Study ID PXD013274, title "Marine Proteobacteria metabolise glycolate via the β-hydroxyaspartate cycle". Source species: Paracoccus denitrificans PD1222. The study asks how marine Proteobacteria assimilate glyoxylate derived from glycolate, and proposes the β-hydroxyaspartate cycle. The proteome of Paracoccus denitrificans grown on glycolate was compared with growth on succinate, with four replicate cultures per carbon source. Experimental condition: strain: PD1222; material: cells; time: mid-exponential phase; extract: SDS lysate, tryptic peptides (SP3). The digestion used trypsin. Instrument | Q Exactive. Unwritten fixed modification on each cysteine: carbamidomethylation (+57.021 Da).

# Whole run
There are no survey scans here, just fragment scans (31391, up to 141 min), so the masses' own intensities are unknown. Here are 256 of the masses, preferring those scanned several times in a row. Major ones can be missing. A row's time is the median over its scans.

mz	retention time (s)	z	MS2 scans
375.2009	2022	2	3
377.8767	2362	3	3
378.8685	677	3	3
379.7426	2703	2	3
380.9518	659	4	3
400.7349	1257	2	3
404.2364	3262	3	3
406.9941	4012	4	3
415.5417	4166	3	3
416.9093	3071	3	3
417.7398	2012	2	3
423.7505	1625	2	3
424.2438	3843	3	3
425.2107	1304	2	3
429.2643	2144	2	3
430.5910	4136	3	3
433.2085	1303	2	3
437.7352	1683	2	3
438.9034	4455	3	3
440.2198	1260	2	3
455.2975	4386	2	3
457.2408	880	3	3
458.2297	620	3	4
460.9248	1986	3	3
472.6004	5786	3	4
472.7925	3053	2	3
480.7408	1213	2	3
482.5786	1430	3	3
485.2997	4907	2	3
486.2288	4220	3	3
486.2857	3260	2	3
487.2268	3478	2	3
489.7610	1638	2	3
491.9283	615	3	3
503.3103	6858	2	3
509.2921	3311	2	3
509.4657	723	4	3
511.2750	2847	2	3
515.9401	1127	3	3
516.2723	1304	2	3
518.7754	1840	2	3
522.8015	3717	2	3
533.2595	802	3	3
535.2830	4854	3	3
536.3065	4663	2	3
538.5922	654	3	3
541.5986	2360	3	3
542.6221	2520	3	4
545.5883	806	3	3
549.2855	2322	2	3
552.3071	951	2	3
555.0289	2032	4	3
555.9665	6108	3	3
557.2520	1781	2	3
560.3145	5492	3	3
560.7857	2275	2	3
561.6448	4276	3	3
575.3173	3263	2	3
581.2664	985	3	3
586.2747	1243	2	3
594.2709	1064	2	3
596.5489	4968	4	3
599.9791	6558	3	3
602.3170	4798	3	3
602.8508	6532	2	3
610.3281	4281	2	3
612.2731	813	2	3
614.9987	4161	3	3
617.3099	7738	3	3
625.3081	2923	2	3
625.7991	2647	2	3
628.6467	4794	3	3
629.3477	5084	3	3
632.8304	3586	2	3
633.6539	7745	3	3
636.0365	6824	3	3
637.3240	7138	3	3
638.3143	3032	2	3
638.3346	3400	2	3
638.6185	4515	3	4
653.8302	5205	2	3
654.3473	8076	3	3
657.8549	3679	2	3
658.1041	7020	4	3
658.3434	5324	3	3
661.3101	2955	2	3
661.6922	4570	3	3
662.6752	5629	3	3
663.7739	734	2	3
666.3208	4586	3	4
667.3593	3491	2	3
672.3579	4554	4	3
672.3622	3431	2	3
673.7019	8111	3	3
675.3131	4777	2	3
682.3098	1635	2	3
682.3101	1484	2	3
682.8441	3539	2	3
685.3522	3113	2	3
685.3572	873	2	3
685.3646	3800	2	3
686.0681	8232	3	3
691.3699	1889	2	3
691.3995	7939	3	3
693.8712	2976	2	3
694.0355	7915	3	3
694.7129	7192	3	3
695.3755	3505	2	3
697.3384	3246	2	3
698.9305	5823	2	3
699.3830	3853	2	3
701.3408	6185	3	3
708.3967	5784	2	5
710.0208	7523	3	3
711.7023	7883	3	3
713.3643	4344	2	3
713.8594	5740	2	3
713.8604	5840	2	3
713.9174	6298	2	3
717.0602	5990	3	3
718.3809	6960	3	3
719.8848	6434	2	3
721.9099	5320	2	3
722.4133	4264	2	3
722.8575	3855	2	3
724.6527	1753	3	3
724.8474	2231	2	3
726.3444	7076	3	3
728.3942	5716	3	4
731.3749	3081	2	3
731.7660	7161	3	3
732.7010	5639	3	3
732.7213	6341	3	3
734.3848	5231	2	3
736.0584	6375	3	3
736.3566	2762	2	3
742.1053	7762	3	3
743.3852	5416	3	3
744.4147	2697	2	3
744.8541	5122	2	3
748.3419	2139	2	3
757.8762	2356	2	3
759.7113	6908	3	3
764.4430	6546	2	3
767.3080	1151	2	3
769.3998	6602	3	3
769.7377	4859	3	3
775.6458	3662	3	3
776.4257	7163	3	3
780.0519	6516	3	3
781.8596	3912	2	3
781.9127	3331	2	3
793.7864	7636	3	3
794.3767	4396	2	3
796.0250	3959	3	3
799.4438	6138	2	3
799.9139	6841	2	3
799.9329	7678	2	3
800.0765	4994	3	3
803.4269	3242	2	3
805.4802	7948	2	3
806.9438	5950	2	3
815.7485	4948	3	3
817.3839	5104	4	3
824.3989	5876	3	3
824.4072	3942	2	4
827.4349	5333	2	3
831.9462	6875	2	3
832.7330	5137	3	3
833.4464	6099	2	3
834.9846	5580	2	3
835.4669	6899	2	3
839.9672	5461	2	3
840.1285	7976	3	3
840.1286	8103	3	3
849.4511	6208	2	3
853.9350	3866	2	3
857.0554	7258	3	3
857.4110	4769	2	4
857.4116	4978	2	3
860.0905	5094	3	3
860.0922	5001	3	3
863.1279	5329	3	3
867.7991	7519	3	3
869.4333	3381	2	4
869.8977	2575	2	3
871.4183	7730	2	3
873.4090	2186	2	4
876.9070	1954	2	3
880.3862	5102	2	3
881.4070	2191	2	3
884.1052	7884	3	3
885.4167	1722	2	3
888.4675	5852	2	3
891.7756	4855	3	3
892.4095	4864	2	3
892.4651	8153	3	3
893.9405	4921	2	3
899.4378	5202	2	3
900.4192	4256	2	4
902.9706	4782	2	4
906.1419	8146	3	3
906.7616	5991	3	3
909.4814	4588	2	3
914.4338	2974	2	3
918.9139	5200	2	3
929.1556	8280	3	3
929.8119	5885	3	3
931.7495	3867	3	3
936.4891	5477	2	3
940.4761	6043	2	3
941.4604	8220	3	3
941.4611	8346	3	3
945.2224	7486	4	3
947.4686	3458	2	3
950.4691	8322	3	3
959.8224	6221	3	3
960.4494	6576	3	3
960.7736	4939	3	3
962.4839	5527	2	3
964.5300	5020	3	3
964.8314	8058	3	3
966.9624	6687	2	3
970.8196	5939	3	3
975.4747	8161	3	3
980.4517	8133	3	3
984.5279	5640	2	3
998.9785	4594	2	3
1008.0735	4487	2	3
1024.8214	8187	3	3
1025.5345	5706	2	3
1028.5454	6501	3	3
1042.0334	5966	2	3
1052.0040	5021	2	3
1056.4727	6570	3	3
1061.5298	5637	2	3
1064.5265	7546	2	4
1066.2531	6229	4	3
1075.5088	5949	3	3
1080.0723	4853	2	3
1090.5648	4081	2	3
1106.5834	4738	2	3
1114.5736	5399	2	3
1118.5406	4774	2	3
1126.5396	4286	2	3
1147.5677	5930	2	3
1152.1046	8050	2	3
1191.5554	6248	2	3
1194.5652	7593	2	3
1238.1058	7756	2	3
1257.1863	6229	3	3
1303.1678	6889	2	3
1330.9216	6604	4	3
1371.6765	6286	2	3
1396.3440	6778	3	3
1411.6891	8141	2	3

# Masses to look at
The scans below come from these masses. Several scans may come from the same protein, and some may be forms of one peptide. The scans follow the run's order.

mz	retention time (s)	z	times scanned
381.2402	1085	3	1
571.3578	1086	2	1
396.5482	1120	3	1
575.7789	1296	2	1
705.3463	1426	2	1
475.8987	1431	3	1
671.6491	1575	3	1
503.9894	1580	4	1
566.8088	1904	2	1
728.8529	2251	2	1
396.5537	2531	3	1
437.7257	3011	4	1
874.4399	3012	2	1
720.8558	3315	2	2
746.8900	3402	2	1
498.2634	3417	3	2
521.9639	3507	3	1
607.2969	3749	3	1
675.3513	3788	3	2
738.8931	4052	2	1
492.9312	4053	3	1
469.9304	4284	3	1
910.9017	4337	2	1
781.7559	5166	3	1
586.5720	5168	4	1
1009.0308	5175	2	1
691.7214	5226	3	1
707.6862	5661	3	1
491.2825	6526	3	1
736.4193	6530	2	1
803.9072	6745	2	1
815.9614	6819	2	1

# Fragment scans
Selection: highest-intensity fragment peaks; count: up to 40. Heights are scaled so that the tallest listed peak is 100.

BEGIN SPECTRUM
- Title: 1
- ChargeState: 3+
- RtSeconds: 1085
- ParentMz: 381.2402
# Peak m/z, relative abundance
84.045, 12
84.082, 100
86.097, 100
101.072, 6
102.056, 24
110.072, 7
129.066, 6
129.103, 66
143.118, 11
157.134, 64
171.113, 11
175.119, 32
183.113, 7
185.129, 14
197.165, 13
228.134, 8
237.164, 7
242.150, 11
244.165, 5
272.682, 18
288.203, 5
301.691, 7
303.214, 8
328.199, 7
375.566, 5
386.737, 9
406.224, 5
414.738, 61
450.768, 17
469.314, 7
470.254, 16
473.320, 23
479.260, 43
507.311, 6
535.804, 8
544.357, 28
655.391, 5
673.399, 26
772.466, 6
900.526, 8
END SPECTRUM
Suggested sequence: KIGAVEAGLKR
Probability: 99%
Labelled peaks: 84.08 immonium K-NH3 | 86.10 immonium L/I | 175.12 y1 | 544.36 y5 | 673.40 y6 | 102.06 immonium E | 473.32 y4 | 272.68 y5²⁺ | 450.77 y9²⁺ | 84.05 immonium E-H2O | 242.15 internal IGA | 386.74 y7²⁺ | 303.21 y2 | 900.53 y9 | 228.13 internal GAV | 237.16 y4²⁺ | 328.20 y6-H2O²⁺ | 469.31 b5 | 772.47 y7 | 507.31 y10²⁺ | 375.57 precursor-NH3³⁺ | 655.39 y6-H2O

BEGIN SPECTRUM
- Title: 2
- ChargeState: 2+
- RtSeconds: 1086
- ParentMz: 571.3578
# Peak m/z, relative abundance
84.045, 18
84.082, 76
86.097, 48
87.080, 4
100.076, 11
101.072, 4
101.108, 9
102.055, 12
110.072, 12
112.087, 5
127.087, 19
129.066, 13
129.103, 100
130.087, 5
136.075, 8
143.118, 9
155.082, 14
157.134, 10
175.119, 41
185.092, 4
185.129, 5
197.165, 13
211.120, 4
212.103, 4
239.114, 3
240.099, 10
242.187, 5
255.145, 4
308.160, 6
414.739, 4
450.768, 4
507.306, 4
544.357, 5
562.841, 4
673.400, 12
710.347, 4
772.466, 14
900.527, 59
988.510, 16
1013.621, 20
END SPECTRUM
Same neutral mass as scan 1, at another charge and at about the same time. The peaks in common include that scan's y1, y5, y6, y7, y9, y9²⁺ and y10²⁺.
Suggested sequence: KIGAVEAGLKR
Probability: 99%
Labelled peaks: 84.08 immonium K-NH3 | 900.53 y9 | 86.10 immonium L/I | 175.12 y1 | 1013.62 y10 | 84.05 immonium E-H2O | 772.47 y7 | 102.06 immonium E | 673.40 y6 | 101.11 a1 | 544.36 y5 | 112.09 immonium R-NH3 | 242.19 b2 | 507.31 y10²⁺ | 450.77 y9²⁺ | 562.84 precursor-NH3²⁺

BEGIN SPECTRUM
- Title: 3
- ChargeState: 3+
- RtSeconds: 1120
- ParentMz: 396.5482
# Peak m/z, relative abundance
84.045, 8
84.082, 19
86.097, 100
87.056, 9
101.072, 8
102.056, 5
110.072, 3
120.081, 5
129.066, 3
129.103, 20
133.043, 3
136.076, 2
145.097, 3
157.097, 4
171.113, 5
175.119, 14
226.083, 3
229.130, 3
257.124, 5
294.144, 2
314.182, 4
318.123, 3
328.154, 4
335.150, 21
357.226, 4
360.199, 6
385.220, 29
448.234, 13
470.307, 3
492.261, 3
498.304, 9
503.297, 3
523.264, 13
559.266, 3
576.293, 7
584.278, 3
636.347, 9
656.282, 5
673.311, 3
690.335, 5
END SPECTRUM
Suggested sequence: KGGAAINQLCR
Probability: 99%
Labelled peaks: 86.10 immonium L/I | 385.22 b5 | 335.15 y2 | 84.08 immonium K-NH3 | 175.12 y1 | 448.23 y3 | 87.06 immonium N | 498.30 b6 | 84.05 immonium Q-NH3 | 101.07 immonium Q | 576.29 y4 | 690.34 y5 | 257.12 internal GGAA | 357.23 a5 | 314.18 b4 | 470.31 a6 | 559.27 y4-NH3 | 673.31 y5-NH3 | 318.12 y2-NH3 | 133.04 immonium C(cam) | 129.07 internal GA

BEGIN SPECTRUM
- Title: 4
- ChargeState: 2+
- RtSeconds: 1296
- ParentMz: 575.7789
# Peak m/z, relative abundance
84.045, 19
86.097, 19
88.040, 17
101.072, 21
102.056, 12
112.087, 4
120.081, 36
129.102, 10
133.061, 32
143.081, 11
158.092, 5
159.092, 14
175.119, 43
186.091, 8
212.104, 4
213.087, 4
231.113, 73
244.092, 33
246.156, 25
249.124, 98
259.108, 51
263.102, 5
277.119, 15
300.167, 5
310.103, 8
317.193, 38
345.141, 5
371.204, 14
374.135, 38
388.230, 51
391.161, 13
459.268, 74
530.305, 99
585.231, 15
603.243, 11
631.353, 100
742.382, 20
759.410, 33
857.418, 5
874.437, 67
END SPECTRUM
Suggested sequence: EFDQTAAAAAR
Probability: 99%
Labelled peaks: 631.35 y7 | 530.31 y6 | 249.12 a2 | 459.27 y5 | 874.44 y9 | 259.11 b2-H2O | 388.23 y4 | 175.12 y1 | 374.14 b3-H2O | 317.19 y3 | 120.08 immonium F | 244.09 internal DQ | 759.41 y8 | 246.16 y2 | 101.07 immonium Q | 742.38 y8-NH3 | 84.05 immonium E-H2O | 88.04 immonium D | 277.12 b2 | 371.20 y4-NH3 | 391.16 internal FDQ | 102.06 a1 | 603.24 b5-H2O | 143.08 internal AA | 263.10 internal FD | 345.14 internal DQT | 158.09 y1-NH3 | 300.17 y3-NH3 | 857.42 y9-NH3 | 112.09 immonium R-NH3

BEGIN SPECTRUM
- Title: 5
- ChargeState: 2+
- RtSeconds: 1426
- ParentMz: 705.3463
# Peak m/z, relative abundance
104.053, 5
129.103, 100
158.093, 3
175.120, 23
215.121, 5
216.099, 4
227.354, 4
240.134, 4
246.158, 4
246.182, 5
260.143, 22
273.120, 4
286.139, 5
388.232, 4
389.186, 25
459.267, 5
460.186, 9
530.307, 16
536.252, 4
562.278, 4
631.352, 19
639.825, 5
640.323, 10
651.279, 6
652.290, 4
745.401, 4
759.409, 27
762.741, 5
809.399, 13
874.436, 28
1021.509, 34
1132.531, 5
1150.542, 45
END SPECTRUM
Relative to scan 4, the neutral mass is about 259.13 Da heavier. Recurring here: that scan's y1, y2, y4, y5, y6, y7, y8 and y9. Moved by the same mass: that scan's b2 to 536.25 (b4 here).
Suggested sequence: MKEFDQTAAAAAR
Probability: 99%
Labelled peaks: 1150.54 y11 | 1021.51 y10 | 874.44 y9 | 759.41 y8 | 389.19 b3 | 175.12 y1 | 260.14 b2 | 631.35 y7 | 530.31 y6 | 651.28 b5 | 104.05 immonium M | 639.83 y12²⁺ | 459.27 y5 | 1132.53 y11-H2O | 246.16 y2 | 388.23 y4 | 536.25 b4 | 158.09 y1-NH3

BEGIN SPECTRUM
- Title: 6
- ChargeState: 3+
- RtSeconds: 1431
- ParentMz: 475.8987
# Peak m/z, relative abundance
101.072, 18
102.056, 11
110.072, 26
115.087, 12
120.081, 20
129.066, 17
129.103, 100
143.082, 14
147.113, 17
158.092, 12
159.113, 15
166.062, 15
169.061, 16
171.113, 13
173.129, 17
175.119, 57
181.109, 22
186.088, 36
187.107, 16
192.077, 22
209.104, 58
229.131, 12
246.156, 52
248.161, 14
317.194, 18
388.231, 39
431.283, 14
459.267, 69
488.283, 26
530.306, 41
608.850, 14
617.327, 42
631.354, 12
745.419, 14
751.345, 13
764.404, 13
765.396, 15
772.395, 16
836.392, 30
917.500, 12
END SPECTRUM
Relative to scan 5, this peptide measures about 16.00 Da heavier. Shared peaks include scan 5's y1, y2, y4, y5, y6 and y7.
Suggested sequence: M[Oxidation]KEFDQTAAAAAR
Probability: 98%
Labelled peaks: 459.27 y5 | 175.12 y1 | 246.16 y2 | 530.31 y6 | 388.23 y4 | 120.08 immonium F | 317.19 y3 | 101.07 immonium Q | 158.09 y1-NH3 | 229.13 y2-NH3 | 631.35 y7 | 102.06 immonium E

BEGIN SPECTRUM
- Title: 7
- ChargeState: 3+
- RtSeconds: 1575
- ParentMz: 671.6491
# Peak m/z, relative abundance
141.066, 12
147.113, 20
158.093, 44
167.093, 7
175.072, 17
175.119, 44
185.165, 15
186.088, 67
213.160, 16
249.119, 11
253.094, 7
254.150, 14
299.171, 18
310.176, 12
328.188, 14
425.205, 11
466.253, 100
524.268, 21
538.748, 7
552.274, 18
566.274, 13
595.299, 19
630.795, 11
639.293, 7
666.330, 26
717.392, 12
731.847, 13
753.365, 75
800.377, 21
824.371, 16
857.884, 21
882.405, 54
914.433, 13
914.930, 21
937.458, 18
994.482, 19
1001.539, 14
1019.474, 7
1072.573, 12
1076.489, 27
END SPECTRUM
Suggested sequence: NALDHCLIGHESAEPGHR
Probability: 99%
Labelled peaks: 466.25 y4 | 753.37 y7 | 186.09 b2 | 882.41 y8 | 158.09 a2 | 175.12 y1 | 1076.49 y10 | 666.33 y6 | 524.27 internal HCLI | 857.88 y15²⁺ | 914.93 y16²⁺+i | 800.38 y14²⁺ | 994.48 b9 | 595.30 y5 | 937.46 b8 | 299.17 b3 | 824.37 b7 | 914.43 y16²⁺ | 731.85 y13²⁺ | 566.27 b10²⁺ | 630.80 b11²⁺ | 538.75 y10²⁺ | 1019.47 y9 | 253.09 internal DH

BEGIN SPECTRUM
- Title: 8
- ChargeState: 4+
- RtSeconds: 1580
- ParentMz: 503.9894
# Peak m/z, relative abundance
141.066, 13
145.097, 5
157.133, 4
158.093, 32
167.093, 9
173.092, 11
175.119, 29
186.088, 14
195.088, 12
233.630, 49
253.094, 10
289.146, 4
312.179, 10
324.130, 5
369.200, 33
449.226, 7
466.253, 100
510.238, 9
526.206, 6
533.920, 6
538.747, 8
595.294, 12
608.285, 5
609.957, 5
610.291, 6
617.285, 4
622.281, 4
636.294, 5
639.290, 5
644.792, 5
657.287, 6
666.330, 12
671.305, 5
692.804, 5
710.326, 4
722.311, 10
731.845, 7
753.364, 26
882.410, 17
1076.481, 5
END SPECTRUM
The same neutral mass as scan 7, at another charge and at about the same time. Recurring here: scan 7's y4, y5, y6, y7, y8, y10, y10²⁺ and y13²⁺.
Suggested sequence: NALDHCLIGHESAEPGHR
Probability: 99%
Labelled peaks: 466.25 y4 | 233.63 y4²⁺ | 369.20 y3 | 158.09 a2 | 175.12 y1 | 753.36 y7 | 882.41 y8 | 186.09 b2 | 595.29 y5 | 666.33 y6 | 195.09 internal GH | 312.18 y2 | 253.09 internal DH | 510.24 y9²⁺ | 167.09 internal GH-CO | 538.75 y10²⁺ | 449.23 y4-NH3 | 731.85 y13²⁺ | 610.29 y16³⁺+i | 533.92 y14³⁺ | 526.21 internal LDHC | 324.13 internal GHE | 609.96 y16³⁺ | 1076.48 y10 | 622.28 b11-NH3²⁺ | 289.15 y5-H2O²⁺

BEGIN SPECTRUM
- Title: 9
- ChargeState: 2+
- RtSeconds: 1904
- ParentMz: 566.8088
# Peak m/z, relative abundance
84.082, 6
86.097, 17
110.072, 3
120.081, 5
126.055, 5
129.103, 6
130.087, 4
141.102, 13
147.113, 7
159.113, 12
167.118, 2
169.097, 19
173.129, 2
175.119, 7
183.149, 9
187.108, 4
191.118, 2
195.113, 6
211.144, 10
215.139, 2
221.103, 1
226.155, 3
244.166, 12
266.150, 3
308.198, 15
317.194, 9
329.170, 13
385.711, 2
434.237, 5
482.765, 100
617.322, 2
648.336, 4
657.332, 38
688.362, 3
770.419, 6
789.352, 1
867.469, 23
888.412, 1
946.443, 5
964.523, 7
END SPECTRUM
Suggested sequence: PAPPLPAGDAAR
Probability: 99%
Labelled peaks: 482.77 y10²⁺ | 657.33 y7 | 867.47 y9 | 169.10 b2 | 86.10 immonium L/I | 308.20 internal PPL | 329.17 y7²⁺ | 141.10 a2 | 211.14 internal PL | 183.15 internal PL-CO | 317.19 y3 | 964.52 y10 | 175.12 y1 | 770.42 y8 | 195.11 internal PP | 434.24 y9²⁺ | 266.15 b3 | 167.12 internal PP-CO | 385.71 y8²⁺

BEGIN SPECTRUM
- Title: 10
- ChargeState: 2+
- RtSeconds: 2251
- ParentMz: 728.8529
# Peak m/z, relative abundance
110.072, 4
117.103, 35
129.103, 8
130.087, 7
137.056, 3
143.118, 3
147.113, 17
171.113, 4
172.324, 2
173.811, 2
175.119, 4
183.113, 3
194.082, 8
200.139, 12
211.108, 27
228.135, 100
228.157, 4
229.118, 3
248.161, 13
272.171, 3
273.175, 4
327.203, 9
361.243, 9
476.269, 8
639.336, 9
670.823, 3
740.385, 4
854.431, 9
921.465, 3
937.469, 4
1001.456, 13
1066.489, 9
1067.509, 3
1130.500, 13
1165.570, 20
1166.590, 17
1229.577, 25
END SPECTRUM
Suggested sequence: VQVEM[Oxidation]NTYDLTK
Probability: 99%
Labelled peaks: 228.14 b2 | 211.11 b2-NH3 | 1229.58 y10 | 1165.57 y10-CH4SO | 147.11 y1 | 1130.50 y9 | 248.16 y2 | 1001.46 y8 | 200.14 a2 | 854.43 y7 | 327.20 b3 | 639.34 y5 | 361.24 y3 | 476.27 y4 | 129.10 y1-H2O | 130.09 y1-NH3 | 937.47 y8-CH4SO | 740.39 y6 | 229.12 internal VE

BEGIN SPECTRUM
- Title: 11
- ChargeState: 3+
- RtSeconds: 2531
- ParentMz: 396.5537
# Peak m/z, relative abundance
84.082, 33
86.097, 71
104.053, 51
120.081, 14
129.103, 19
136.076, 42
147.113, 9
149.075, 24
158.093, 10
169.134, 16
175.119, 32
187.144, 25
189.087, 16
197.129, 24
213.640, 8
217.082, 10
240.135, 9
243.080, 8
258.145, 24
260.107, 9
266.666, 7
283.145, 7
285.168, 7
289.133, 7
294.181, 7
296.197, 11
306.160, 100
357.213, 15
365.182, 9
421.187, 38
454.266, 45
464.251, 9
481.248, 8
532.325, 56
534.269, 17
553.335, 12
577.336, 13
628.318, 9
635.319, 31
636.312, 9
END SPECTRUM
Suggested sequence: KEPVVTLDMR
Probability: 99%
Labelled peaks: 306.16 y2 | 86.10 immonium L/I | 104.05 immonium M | 454.27 b4 | 421.19 y3 | 84.08 immonium K-NH3 | 175.12 y1 | 635.32 y5 | 197.13 internal PV | 258.15 b2 | 534.27 y4 | 169.13 internal PV-CO | 553.34 b5 | 296.20 internal PVV | 158.09 y1-NH3 | 240.14 b2-H2O | 289.13 y2-NH3

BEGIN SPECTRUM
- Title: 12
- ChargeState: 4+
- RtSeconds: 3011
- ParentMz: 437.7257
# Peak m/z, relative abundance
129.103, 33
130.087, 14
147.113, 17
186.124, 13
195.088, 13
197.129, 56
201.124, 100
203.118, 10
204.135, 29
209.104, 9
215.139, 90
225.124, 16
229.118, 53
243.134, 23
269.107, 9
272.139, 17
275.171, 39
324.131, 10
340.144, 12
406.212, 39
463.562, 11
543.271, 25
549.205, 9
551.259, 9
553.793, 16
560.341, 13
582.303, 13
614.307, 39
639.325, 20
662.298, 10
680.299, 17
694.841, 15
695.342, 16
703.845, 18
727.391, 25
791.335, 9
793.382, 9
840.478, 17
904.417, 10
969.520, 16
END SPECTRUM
Suggested sequence: VELENGHEIIAHMAGK
Probability: 99%
Labelled peaks: 201.12 a2 | 229.12 b2 | 614.31 y6 | 406.21 y4 | 275.17 y3 | 129.10 y1-H2O | 204.14 y2 | 727.39 y7 | 543.27 y5 | 243.13 y7³⁺ | 639.33 y12²⁺ | 703.85 y13²⁺ | 147.11 y1 | 840.48 y8 | 272.14 y5²⁺ | 695.34 y13-H2O²⁺+i | 553.79 y10²⁺ | 969.52 y9 | 694.84 y13-H2O²⁺ | 130.09 y1-NH3 | 582.30 y11²⁺ | 195.09 internal GH | 186.12 y2-H2O | 340.14 internal AHM | 324.13 internal GHE | 209.10 internal AH | 269.11 internal HM

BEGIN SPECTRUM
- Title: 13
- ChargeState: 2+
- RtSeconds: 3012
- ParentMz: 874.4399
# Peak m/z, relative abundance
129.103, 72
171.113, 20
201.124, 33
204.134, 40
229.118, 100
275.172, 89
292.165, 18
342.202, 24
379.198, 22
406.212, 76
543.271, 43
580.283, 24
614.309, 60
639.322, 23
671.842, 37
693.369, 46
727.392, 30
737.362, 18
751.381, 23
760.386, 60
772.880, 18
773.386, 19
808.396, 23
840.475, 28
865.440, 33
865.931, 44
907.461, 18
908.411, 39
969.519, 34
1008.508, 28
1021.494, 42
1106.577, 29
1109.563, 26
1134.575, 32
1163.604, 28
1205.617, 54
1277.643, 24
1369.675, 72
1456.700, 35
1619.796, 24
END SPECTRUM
The same neutral mass as scan 12, at another charge and at about the same time. The peaks in common include scan 12's y3, y4, y5, y6, y7, y8, y9 and y12²⁺.
Suggested sequence: VELENGHEIIAHMAGK
Probability: 99%
Labelled peaks: 229.12 b2 | 275.17 y3 | 406.21 y4 | 129.10 y1-H2O | 614.31 y6 | 760.39 y14²⁺ | 1205.62 b11 | 865.93 precursor-NH3²⁺ | 543.27 y5 | 1021.49 b9 | 204.13 y2 | 908.41 b8 | 671.84 b12²⁺ | 1456.70 b13-NH3 | 969.52 y9 | 201.12 a2 | 865.44 precursor-H2O²⁺ | 1134.58 b10 | 727.39 y7 | 1106.58 y10 | 840.48 y8 | 1163.60 y11 | 342.20 b3 | 1277.64 y12 | 639.32 y12²⁺ | 751.38 y14-H2O²⁺ | 773.39 b14²⁺+i | 772.88 b14²⁺ | 737.36 b13²⁺

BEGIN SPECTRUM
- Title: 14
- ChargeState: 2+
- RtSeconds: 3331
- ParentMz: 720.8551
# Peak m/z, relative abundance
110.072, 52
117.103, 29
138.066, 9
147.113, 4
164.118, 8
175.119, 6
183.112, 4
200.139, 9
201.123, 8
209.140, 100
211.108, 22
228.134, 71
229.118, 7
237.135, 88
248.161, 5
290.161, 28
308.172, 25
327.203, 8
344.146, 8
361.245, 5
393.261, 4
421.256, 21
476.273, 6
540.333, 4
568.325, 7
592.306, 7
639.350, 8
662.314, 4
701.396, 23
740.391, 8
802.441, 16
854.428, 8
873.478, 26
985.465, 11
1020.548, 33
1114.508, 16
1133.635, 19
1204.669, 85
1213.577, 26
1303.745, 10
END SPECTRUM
Against scan 10, this peptide measures about 16.00 Da lighter. Recurring here: scan 10's b2, b3, y1, y2, y3, y4, y6 and y7. Shifted by that mass: that scan's y8 to 985.47, y9 to 1114.51, y10 to 1213.58.
Suggested sequence: VQVEMNTYDLTK
Probability: 99%
Labelled peaks: 228.13 b2 | 1213.58 y10 | 211.11 b2-NH3 | 1114.51 y9 | 985.47 y8 | 200.14 a2 | 327.20 b3 | 740.39 y6 | 854.43 y7 | 476.27 y4 | 248.16 y2 | 361.25 y3 | 147.11 y1 | 662.31 y11-H2O²⁺
Another precursor seems to contribute: HVALFATPATVASR, charge 2, m/z 720.90; its peaks: 175.12 y1 | 237.14 b2 | 308.17 b3 | 421.26 b4 | 568.33 b5 | 701.40 y7 | 802.44 y8 | 873.48 y9 | 1020.55 y10 | 1133.64 y11 | 1204.67 y12 | 1303.75 y13

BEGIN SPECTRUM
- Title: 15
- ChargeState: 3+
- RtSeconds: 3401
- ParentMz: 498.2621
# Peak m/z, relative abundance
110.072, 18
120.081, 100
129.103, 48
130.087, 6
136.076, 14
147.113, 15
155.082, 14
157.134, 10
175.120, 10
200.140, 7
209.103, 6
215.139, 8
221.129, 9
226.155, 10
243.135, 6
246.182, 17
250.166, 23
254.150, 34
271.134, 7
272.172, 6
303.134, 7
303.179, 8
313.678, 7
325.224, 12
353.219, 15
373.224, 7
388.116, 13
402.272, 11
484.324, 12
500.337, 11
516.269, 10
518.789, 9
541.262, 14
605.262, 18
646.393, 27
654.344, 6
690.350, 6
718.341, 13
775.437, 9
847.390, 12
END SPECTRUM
Suggested sequence: AKEEM[Oxidation]LEFPGVVK
Probability: 99%
Labelled peaks: 120.08 immonium F | 129.10 y1-H2O | 254.15 internal PGV | 646.39 y6 | 250.17 y5²⁺ | 605.26 b5 | 246.18 y2 | 353.22 internal PGVV | 147.11 y1 | 155.08 internal PG | 541.26 b5-CH4SO | 718.34 b6 | 847.39 b7 | 402.27 y4 | 775.44 y7 | 215.14 internal LE-CO | 200.14 b2 | 303.13 b5²⁺ | 654.34 b6-CH4SO | 243.14 internal LE | 130.09 y1-NH3 | 690.35 a6

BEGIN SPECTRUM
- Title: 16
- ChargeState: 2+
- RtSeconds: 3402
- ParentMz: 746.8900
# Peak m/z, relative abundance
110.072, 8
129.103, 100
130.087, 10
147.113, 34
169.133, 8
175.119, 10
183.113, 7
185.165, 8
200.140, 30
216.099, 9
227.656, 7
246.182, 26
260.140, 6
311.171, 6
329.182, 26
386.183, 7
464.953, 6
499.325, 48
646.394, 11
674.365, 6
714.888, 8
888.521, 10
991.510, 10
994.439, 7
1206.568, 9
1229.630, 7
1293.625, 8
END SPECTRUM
Same neutral mass as scan 15, at another charge and at about the same time. Recurring here: scan 15's b2, y1, y2 and y6.
Suggested sequence: AKEEM[Oxidation]LEFPGVVK
Probability: 99%
Labelled peaks: 129.10 y1-H2O | 499.33 y5 | 147.11 y1 | 200.14 b2 | 329.18 b3 | 246.18 y2 | 646.39 y6 | 888.52 y8 | 130.09 y1-NH3 | 714.89 precursor-CH4SO²⁺ | 183.11 b2-NH3 | 311.17 b3-H2O

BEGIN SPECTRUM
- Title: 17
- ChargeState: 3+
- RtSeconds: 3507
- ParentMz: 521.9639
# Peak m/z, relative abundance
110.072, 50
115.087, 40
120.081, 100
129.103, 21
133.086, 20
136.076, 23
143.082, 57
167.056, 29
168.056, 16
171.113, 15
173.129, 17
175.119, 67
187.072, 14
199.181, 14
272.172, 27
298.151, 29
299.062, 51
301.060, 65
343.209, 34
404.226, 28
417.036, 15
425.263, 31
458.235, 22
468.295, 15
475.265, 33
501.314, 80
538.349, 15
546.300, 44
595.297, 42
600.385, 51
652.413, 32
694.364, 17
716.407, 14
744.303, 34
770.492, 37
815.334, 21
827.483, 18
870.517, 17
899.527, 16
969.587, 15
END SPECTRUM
Suggested sequence: RTPLLAFAVHDAPR
Probability: 99%
Labelled peaks: 120.08 immonium F | 175.12 y1 | 110.07 immonium H | 595.30 y5 | 343.21 y3 | 652.41 b6 | 298.15 y5²⁺ | 272.17 y2 | 458.24 y4 | 694.36 y6 | 870.52 b8 | 468.30 b4 | 969.59 b9

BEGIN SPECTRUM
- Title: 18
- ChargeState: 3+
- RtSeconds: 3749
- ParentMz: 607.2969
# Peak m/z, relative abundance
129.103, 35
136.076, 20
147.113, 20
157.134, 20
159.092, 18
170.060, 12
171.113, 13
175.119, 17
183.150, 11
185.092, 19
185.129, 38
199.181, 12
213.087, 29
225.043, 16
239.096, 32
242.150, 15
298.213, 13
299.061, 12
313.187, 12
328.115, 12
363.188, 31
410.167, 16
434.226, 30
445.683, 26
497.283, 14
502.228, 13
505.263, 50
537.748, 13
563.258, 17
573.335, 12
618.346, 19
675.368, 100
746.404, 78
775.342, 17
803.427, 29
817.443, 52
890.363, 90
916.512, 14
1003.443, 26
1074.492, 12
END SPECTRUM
Suggested sequence: DPDPAHDAALAAGLAASEK
Probability: 99%
Labelled peaks: 675.37 y7 | 890.36 b9 | 746.40 y8 | 817.44 y9 | 505.26 y5 | 185.13 internal AL | 129.10 y1-H2O | 363.19 y3 | 434.23 y4 | 213.09 b2 | 1003.44 b10 | 445.68 b9²⁺ | 157.13 internal AL-CO | 147.11 y1 | 185.09 a2 | 618.35 y6 | 563.26 internal PAHDAA | 410.17 b8²⁺ | 242.15 internal AGL | 537.75 b11²⁺ | 171.11 internal GL | 502.23 b10²⁺ | 1074.49 b11 | 313.19 internal LAAG | 328.12 b3

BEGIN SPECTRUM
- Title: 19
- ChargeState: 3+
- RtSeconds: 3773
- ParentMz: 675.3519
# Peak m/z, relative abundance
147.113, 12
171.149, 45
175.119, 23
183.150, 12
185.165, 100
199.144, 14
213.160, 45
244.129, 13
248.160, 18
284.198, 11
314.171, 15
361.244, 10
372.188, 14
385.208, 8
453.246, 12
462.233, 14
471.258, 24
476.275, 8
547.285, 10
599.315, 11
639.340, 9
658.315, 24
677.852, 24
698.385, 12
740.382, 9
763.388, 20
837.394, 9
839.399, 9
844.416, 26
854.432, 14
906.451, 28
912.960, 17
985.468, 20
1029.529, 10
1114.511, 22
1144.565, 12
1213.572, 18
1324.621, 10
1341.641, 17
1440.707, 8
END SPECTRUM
Against scan 14, the neutral mass is about 583.34 Da heavier. Recurring here: scan 14's y2, y3, y4, y6, y7, y8, y9 and y10.
Suggested sequence: VLAGDKVQVEMNTYDLTK
Probability: 99%
Labelled peaks: 185.17 a2 | 213.16 b2 | 906.45 y16²⁺ | 471.26 internal DKVQ | 1114.51 y9 | 985.47 y8 | 248.16 y2 | 1213.57 y10 | 1341.64 y11 | 854.43 y7 | 372.19 internal AGDK | 244.13 internal DK | 147.11 y1 | 284.20 b3 | 361.24 y3 | 1324.62 y11-NH3 | 639.34 y5 | 837.39 y7-NH3 | 740.38 y6 | 476.28 y4 | 1440.71 y12

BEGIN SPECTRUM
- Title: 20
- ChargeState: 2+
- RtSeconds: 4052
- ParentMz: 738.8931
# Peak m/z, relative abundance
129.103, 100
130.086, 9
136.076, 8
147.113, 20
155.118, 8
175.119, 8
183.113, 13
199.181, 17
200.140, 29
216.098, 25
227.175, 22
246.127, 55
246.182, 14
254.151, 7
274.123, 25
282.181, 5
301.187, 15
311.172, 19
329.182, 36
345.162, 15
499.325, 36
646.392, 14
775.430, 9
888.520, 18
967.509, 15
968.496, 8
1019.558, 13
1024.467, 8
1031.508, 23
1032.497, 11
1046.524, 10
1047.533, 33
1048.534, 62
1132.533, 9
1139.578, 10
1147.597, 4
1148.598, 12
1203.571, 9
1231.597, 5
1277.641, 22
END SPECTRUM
Relative to scan 15, this peptide measures about 15.99 Da lighter. The peaks in common include that scan's b2, y1, y2, y6 and y7.
Suggested sequence: AKEEMLEFPGVVK
Probability: 99%
Labelled peaks: 129.10 y1-H2O | 329.18 b3 | 499.33 y5 | 200.14 b2 | 1277.64 y11 | 147.11 y1 | 311.17 b3-H2O | 888.52 y8 | 301.19 a3 | 646.39 y6 | 246.18 y2 | 1019.56 y9 | 183.11 b2-NH3 | 1148.60 y10 | 1132.53 b10 | 130.09 y1-NH3 | 775.43 y7 | 254.15 internal PGV | 1231.60 b11

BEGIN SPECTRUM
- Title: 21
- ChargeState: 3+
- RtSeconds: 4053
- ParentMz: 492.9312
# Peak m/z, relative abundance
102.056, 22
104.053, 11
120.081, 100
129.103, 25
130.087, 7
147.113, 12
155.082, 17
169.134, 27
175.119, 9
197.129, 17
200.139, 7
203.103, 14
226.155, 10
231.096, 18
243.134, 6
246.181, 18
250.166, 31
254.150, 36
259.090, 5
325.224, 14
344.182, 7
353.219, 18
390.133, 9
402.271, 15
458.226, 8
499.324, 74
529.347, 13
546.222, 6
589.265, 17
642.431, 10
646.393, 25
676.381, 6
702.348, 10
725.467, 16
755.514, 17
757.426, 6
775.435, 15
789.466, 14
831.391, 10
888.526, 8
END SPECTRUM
Same neutral mass as scan 20, in a different charge state and at about the same time. Shared peaks include that scan's b2, y1, y2, y5, y6, y7 and y8.
Suggested sequence: AKEEMLEFPGVVK
Probability: 99%
Labelled peaks: 120.08 immonium F | 499.32 y5 | 254.15 internal PGV | 250.17 y5²⁺ | 646.39 y6 | 129.10 y1-H2O | 102.06 immonium E | 353.22 internal PGVV | 246.18 y2 | 589.27 b5 | 155.08 internal PG | 775.44 y7 | 402.27 y4 | 147.11 y1 | 104.05 immonium M | 702.35 b6 | 831.39 b7 | 390.13 internal EEM | 458.23 b4 | 888.53 y8 | 200.14 b2 | 130.09 y1-NH3 | 757.43 y7-H2O | 243.13 internal LE | 259.09 internal EE
Another precursor seems to contribute: TELILLQR, charge 2, m/z 493.31; its peaks: 175.12 y1 | 231.10 b2 | 344.18 b3 | 529.35 y4 | 642.43 y5 | 755.51 y6

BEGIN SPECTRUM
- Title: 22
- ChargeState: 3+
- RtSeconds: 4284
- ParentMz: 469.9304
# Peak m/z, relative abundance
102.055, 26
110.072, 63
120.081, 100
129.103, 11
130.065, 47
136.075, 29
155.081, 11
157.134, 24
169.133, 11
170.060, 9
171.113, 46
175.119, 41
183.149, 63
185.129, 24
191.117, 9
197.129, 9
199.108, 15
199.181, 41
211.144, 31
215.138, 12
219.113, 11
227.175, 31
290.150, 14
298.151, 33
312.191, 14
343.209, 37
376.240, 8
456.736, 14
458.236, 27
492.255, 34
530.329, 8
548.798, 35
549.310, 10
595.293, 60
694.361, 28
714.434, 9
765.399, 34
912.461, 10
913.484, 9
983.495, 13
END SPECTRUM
Compared with scan 17, the neutral mass is about 156.10 Da lighter. Recurring here: scan 17's y1, y3, y4, y5, y5²⁺ and y6. Moved by the same mass: that scan's b4 to 312.19 (b3 here).
Suggested sequence: TPLLAFAVHDAPR
Probability: 99%
Labelled peaks: 120.08 immonium F | 183.15 internal PL-CO | 110.07 immonium H | 595.29 y5 | 171.11 a2 | 199.18 internal LL-CO | 175.12 y1 | 343.21 y3 | 548.80 y10²⁺ | 492.26 y9²⁺ | 765.40 y7 | 298.15 y5²⁺ | 211.14 internal PL | 227.18 internal LL | 694.36 y6 | 458.24 y4 | 157.13 internal LA-CO | 185.13 internal LA | 199.11 b2 | 456.74 y8²⁺ | 290.15 internal AFA | 312.19 b3 | 983.50 y9 | 219.11 internal AF | 912.46 y8 | 191.12 internal AF-CO

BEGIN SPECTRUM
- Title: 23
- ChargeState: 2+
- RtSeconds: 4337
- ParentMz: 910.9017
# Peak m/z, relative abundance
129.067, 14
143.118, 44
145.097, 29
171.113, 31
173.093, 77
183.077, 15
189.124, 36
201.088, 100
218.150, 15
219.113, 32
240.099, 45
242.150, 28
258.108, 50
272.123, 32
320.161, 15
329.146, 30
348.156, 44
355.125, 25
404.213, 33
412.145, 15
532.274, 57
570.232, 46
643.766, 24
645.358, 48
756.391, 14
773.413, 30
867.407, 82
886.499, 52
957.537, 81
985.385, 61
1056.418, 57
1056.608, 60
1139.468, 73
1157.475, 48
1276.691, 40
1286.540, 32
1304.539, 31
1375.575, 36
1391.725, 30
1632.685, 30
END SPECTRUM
Suggested sequence: AALECHDGMATFAEAGIG
Probability: 90%
Labelled peaks: 1139.47 b11-H2O | 985.39 b9 | 1056.42 b10 | 258.11 internal EAG | 1157.48 b11 | 570.23 b11-H2O²⁺ | 240.10 internal EAG-H2O | 348.16 internal FAE | 189.12 y2 | 1375.58 b13 | 272.12 internal AEA | 1286.54 b12-H2O | 1304.54 b12 | 171.11 y2-H2O | 1632.69 b16 | 329.15 internal AEAG | 242.15 internal AGI | 643.77 b12-H2O²⁺ | 320.16 internal ATF
Another precursor seems to contribute: TAEQDGYVALQLGAGEAK, charge 2, m/z 910.96; its peaks: 173.09 b2 | 218.15 y2 | 404.21 y4 | 532.27 y6 | 645.36 y7 | 773.41 y8 | 886.50 y9 | 957.54 y10 | 1056.61 y11 | 1276.69 y13 | 1391.73 y14

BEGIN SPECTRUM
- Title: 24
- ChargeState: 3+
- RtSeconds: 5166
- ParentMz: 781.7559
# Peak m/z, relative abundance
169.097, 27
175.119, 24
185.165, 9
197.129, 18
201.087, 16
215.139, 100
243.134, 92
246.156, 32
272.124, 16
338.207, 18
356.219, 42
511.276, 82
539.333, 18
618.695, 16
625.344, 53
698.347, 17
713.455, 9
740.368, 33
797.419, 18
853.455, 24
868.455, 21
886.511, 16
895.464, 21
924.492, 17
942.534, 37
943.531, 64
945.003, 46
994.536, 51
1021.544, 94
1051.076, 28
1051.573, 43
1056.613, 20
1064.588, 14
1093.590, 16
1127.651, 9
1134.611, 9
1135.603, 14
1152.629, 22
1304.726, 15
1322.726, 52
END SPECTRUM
Suggested sequence: ELLVVTRPEDVAPALDHLEAR
Probability: 90%
Labelled peaks: 215.14 a2 | 1021.54 y9 | 243.13 b2 | 511.28 y9²⁺ | 625.34 y5 | 1322.73 b12 | 994.54 y18²⁺ | 945.00 y17²⁺ | 1051.57 y19²⁺+i | 356.22 b3 | 740.37 y6 | 246.16 y2 | 1051.08 y19²⁺ | 169.10 internal AP | 853.46 y7 | 175.12 y1 | 1152.63 b10 | 895.46 y16²⁺ | 338.21 b3-H2O | 924.49 y8 | 201.09 internal EA | 1304.73 b12-H2O | 1135.60 b10-NH3 | 1134.61 b10-H2O

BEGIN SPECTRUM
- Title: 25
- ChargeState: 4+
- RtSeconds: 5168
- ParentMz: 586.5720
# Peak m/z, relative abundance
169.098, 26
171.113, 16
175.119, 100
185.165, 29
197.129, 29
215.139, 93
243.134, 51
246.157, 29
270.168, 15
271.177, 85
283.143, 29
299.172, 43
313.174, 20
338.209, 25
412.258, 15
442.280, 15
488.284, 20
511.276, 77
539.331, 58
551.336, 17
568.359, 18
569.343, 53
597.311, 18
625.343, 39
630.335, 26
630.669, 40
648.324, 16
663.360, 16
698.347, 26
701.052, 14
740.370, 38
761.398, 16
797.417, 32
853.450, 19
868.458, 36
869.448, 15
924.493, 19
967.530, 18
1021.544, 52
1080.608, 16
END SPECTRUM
Same neutral mass as scan 24, in a different charge state and at about the same time. Recurring here: that scan's y1, y2, y5, y6, y7, y8, y9 and y9²⁺.
Suggested sequence: ELLVVTRPEDVAPALDHLEAR
Probability: 99%
Labelled peaks: 175.12 y1 | 215.14 a2 | 511.28 y9²⁺ | 1021.54 y9 | 243.13 b2 | 630.67 y17³⁺+i | 625.34 y5 | 740.37 y6 | 246.16 y2 | 169.10 internal AP | 630.34 y17³⁺ | 338.21 b3-H2O | 313.17 y5²⁺ | 488.28 y4 | 924.49 y8 | 853.45 y7 | 597.31 y16³⁺ | 171.11 internal VA | 663.36 y18³⁺ | 701.05 y19³⁺

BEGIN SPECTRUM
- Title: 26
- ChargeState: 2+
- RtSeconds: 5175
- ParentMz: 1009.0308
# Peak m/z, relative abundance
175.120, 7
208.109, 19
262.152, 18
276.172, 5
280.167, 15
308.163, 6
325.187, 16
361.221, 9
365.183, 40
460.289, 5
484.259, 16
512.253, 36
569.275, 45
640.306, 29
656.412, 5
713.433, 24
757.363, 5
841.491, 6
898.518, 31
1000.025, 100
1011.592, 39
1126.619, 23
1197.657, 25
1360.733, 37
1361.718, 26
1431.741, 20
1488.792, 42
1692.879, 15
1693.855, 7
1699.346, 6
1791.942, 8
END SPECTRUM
Suggested sequence: QPVGFGAYADLGQGPVVVSR
Probability: 99%
Labelled peaks: 1000.03 precursor-H2O²⁺ | 569.28 b6-NH3 | 1488.79 y15 | 365.18 b4-NH3 | 1011.59 y10 | 1360.73 y13 | 512.25 b5-NH3 | 898.52 y9 | 640.31 b7-NH3 | 1197.66 y12 | 713.43 y7 | 1126.62 y11 | 208.11 b2-H2O | 262.15 y2 | 325.19 b3 | 1692.88 y17 | 361.22 y3 | 1791.94 y18 | 175.12 y1 | 308.16 b3-NH3 | 841.49 y8 | 460.29 y4 | 656.41 y6

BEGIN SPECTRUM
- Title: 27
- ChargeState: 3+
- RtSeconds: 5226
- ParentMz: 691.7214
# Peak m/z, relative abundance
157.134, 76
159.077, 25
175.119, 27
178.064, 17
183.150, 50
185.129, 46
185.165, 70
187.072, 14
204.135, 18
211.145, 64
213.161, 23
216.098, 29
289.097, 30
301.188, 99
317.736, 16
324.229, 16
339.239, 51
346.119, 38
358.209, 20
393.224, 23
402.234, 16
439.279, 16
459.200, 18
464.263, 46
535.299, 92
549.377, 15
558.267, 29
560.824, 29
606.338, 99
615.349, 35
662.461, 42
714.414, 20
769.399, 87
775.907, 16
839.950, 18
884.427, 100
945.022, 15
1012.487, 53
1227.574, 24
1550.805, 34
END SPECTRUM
Suggested sequence: LAPLKPLISQQDYAAAFAR
Probability: 99%
Labelled peaks: 884.43 y8 | 606.34 y6 | 535.30 y5 | 769.40 y7 | 157.13 a2 | 211.15 internal PL | 1012.49 y9 | 339.24 internal PLK | 183.15 internal PL-CO | 185.13 b2 | 464.26 y4 | 662.46 internal PLKPLI | 1550.81 y14 | 216.10 internal SQ | 175.12 y1 | 1227.57 y11 | 393.22 y3 | 839.95 y15²⁺ | 775.91 y14²⁺ | 324.23 internal PLI | 945.02 y17²⁺ | 549.38 internal PLKPL

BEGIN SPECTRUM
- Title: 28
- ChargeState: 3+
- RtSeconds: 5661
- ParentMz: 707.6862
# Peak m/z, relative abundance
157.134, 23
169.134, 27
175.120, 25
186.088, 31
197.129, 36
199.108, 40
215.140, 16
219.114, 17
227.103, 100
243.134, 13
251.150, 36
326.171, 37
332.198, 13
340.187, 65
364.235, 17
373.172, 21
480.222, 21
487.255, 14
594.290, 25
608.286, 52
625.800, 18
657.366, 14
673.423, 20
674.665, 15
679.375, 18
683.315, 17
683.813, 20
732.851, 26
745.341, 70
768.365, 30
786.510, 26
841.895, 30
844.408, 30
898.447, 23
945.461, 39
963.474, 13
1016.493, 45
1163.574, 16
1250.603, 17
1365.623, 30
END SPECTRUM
Suggested sequence: VPELFAVDSFATVHQMSSR
Probability: 99%
Labelled peaks: 227.10 internal PE | 745.34 y6 | 340.19 internal PEL | 608.29 y5 | 1016.49 y9 | 199.11 internal PE-CO | 945.46 y8 | 326.17 b3 | 197.13 b2 | 1365.62 y12 | 768.37 y14²⁺ | 841.90 y15²⁺ | 844.41 y7 | 169.13 a2 | 732.85 y13²⁺ | 175.12 y1 | 898.45 y16²⁺ | 480.22 y4 | 373.17 y6²⁺ | 683.81 y12²⁺+i | 625.80 y11²⁺ | 219.11 internal FA | 1250.60 y11 | 683.32 y12²⁺ | 1163.57 y10 | 215.14 internal EL-CO | 674.67 y18³⁺ | 657.37 b6 | 487.26 internal PELF | 332.20 internal LFA | 243.13 internal EL

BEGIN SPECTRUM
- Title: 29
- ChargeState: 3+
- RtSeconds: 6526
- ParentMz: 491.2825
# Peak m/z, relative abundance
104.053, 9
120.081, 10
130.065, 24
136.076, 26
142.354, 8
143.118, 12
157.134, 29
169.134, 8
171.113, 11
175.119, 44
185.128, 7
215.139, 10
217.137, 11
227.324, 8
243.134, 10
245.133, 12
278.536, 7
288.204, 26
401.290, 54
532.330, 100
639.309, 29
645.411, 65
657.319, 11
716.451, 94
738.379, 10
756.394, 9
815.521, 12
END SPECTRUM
Suggested sequence: LGEGTGAAVALMILR
Probability: 99%
Labelled peaks: 532.33 y4 | 716.45 y6 | 645.41 y5 | 401.29 y3 | 175.12 y1 | 639.31 b8-H2O | 157.13 internal AL-CO | 288.20 y2 | 245.13 internal LM | 143.12 a2 | 815.52 y7 | 171.11 b2 | 657.32 b8 | 217.14 internal LM-CO | 738.38 b9-H2O | 104.05 immonium M | 756.39 b9 | 185.13 internal AL

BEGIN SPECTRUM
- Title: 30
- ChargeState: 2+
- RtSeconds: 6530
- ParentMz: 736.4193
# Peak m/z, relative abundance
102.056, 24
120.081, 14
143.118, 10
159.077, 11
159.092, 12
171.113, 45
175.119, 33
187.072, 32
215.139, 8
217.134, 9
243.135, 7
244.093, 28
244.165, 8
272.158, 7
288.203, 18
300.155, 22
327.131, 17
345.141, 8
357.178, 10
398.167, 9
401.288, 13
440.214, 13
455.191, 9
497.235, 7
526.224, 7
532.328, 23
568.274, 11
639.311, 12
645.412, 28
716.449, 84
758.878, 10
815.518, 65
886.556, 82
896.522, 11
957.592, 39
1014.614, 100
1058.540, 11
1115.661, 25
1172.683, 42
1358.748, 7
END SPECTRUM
The same neutral mass as scan 29, at another charge and at about the same time. Recurring here: that scan's b2, y1, y2, y3, y4, y5, y6 and y7.
Suggested sequence: LGEGTGAAVALMILR
Probability: 99%
Labelled peaks: 1014.61 y10 | 716.45 y6 | 886.56 y8 | 815.52 y7 | 171.11 b2 | 1172.68 y12 | 957.59 y9 | 175.12 y1 | 187.07 internal GE | 645.41 y5 | 244.09 internal GEG | 1115.66 y11 | 102.06 immonium E | 532.33 y4 | 300.16 b3 | 288.20 y2 | 401.29 y3 | 440.21 b5-H2O | 639.31 b8-H2O | 568.27 b7-H2O | 159.08 internal GT | 357.18 b4 | 143.12 a2 | 345.14 internal GEGT | 497.24 b6-H2O | 272.16 a3 | 1358.75 y14

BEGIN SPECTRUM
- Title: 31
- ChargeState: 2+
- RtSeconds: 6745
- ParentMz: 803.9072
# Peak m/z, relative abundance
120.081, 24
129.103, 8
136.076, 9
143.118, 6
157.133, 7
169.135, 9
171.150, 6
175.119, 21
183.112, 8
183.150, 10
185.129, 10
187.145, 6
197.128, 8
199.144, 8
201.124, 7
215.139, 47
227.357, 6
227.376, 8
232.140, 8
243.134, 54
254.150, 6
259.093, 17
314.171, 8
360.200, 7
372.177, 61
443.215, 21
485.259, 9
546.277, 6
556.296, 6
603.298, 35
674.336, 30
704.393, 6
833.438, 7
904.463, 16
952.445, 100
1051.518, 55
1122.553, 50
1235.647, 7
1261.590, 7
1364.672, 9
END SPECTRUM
Suggested sequence: LEELAVFMAGWQGR
Probability: 99%
Labelled peaks: 952.45 y8 | 372.18 b3 | 1051.52 y9 | 243.13 b2 | 1122.55 y10 | 215.14 a2 | 603.30 y5 | 674.34 y6 | 120.08 immonium F | 443.22 internal EELA | 175.12 y1 | 259.09 internal EE | 185.13 internal LA | 1364.67 y12 | 485.26 b4 | 314.17 internal ELA | 232.14 y2 | 157.13 internal LA-CO | 1235.65 y11 | 360.20 y3 | 556.30 b5 | 546.28 y4

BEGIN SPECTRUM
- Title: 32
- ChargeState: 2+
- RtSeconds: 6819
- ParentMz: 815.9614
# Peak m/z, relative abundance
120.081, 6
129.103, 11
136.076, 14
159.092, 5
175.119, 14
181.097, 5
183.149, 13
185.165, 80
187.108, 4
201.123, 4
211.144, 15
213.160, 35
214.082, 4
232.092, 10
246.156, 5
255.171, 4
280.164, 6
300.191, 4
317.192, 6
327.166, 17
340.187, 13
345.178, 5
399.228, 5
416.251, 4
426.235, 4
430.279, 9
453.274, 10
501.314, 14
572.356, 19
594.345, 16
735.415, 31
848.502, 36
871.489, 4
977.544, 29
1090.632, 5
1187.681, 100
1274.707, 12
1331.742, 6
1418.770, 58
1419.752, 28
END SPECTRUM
Suggested sequence: LVSGSPLELYAALAAR
Probability: 99%
Labelled peaks: 1187.68 y11 | 185.17 a2 | 1418.77 y14 | 848.50 y8 | 213.16 b2 | 735.42 y7 | 977.54 y9 | 572.36 y6 | 594.35 y11²⁺ | 211.14 internal PL | 175.12 y1 | 136.08 immonium Y | 501.31 y5 | 340.19 internal PLE | 183.15 internal PL-CO | 1274.71 y12 | 232.09 internal SGS | 453.27 internal PLEL | 430.28 y4 | 317.19 y3 | 1331.74 y13 | 246.16 y2 | 1090.63 y10 | 426.24 b5-H2O | 300.19 b3 | 187.11 internal VS | 214.08 internal SGS-H2O

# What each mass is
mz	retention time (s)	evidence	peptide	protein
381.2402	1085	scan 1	KIGAVEAGLKR	cobT
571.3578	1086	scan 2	KIGAVEAGLKR	cobT
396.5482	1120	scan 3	KGGAAINQLCR	cobT
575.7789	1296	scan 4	EFDQTAAAAAR	cobT
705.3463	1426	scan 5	MKEFDQTAAAAAR	cobT
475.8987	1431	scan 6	M[Oxidation]KEFDQTAAAAAR	cobT
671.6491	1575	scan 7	NALDHCLIGHESAEPGHR	cobT
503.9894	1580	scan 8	NALDHCLIGHESAEPGHR	cobT
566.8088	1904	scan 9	PAPPLPAGDAAR	Aminodeoxychorismate synthase, subunit I (A1BAF5)
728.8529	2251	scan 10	VQVEM[Oxidation]NTYDLTK	infA
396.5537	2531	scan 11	KEPVVTLDMR	cobT
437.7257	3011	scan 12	VELENGHEIIAHMAGK	infA
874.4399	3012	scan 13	VELENGHEIIAHMAGK	infA
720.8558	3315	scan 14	VQVEMNTYDLTK	infA
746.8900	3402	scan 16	AKEEM[Oxidation]LEFPGVVK	infA
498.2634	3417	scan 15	AKEEM[Oxidation]LEFPGVVK	infA
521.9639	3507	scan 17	RTPLLAFAVHDAPR	Aminodeoxychorismate synthase, subunit I (A1BAF5)
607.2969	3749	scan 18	DPDPAHDAALAAGLAASEK	Aminodeoxychorismate synthase, subunit I (A1BAF5)
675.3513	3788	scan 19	VLAGDKVQVEMNTYDLTK	infA
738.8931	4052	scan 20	AKEEMLEFPGVVK	infA
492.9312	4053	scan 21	AKEEMLEFPGVVK	infA
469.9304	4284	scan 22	TPLLAFAVHDAPR	Aminodeoxychorismate synthase, subunit I (A1BAF5)
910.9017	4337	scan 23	AALECHDGMATFAEAGIG	cobT
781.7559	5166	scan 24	ELLVVTRPEDVAPALDHLEAR	Aminodeoxychorismate synthase, subunit I (A1BAF5)
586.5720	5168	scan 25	ELLVVTRPEDVAPALDHLEAR	Aminodeoxychorismate synthase, subunit I (A1BAF5)
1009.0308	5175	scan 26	QPVGFGAYADLGQGPVVVSR	Aminodeoxychorismate synthase, subunit I (A1BAF5)
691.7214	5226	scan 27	LAPLKPLISQQDYAAAFAR	Aminodeoxychorismate synthase, subunit I (A1BAF5)
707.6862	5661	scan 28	VPELFAVDSFATVHQMSSR	Aminodeoxychorismate synthase, subunit I (A1BAF5)
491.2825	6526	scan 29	LGEGTGAAVALMILR	cobT
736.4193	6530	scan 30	LGEGTGAAVALMILR	cobT
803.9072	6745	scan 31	LEELAVFMAGWQGR	cobT
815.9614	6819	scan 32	LVSGSPLELYAALAAR	Aminodeoxychorismate synthase, subunit I (A1BAF5)

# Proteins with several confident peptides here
- Scans 1, 2, 3, 4, 5, 6, 7, 8, 11, 23, 29, 30 and 31: 9 peptides of Nicotinate-nucleotide--dimethylbenzimidazole phosphoribosyltransferase (cobT, A1B2C3). These scans cover residues 1-13, 29-42, 83-93, 185-195, 251-268 and 276-318 of its 318 residues.
- Scans 9, 17, 18, 22, 24, 25, 26, 27, 28 and 32: 9 peptides of Aminodeoxychorismate synthase, subunit I (Pden_4435, A1BAF5). These scans cover residues 31-51, 83-127, 150-185, 211-229 and 256-274 of its 388 residues.
- Scans 10, 12, 13, 14, 15, 16, 19, 20 and 21: 4 peptides of Translation initiation factor IF-1 (infA, A1B2Z3). These scans cover residues 2-14, 24-39 and 47-64 of its 72 residues.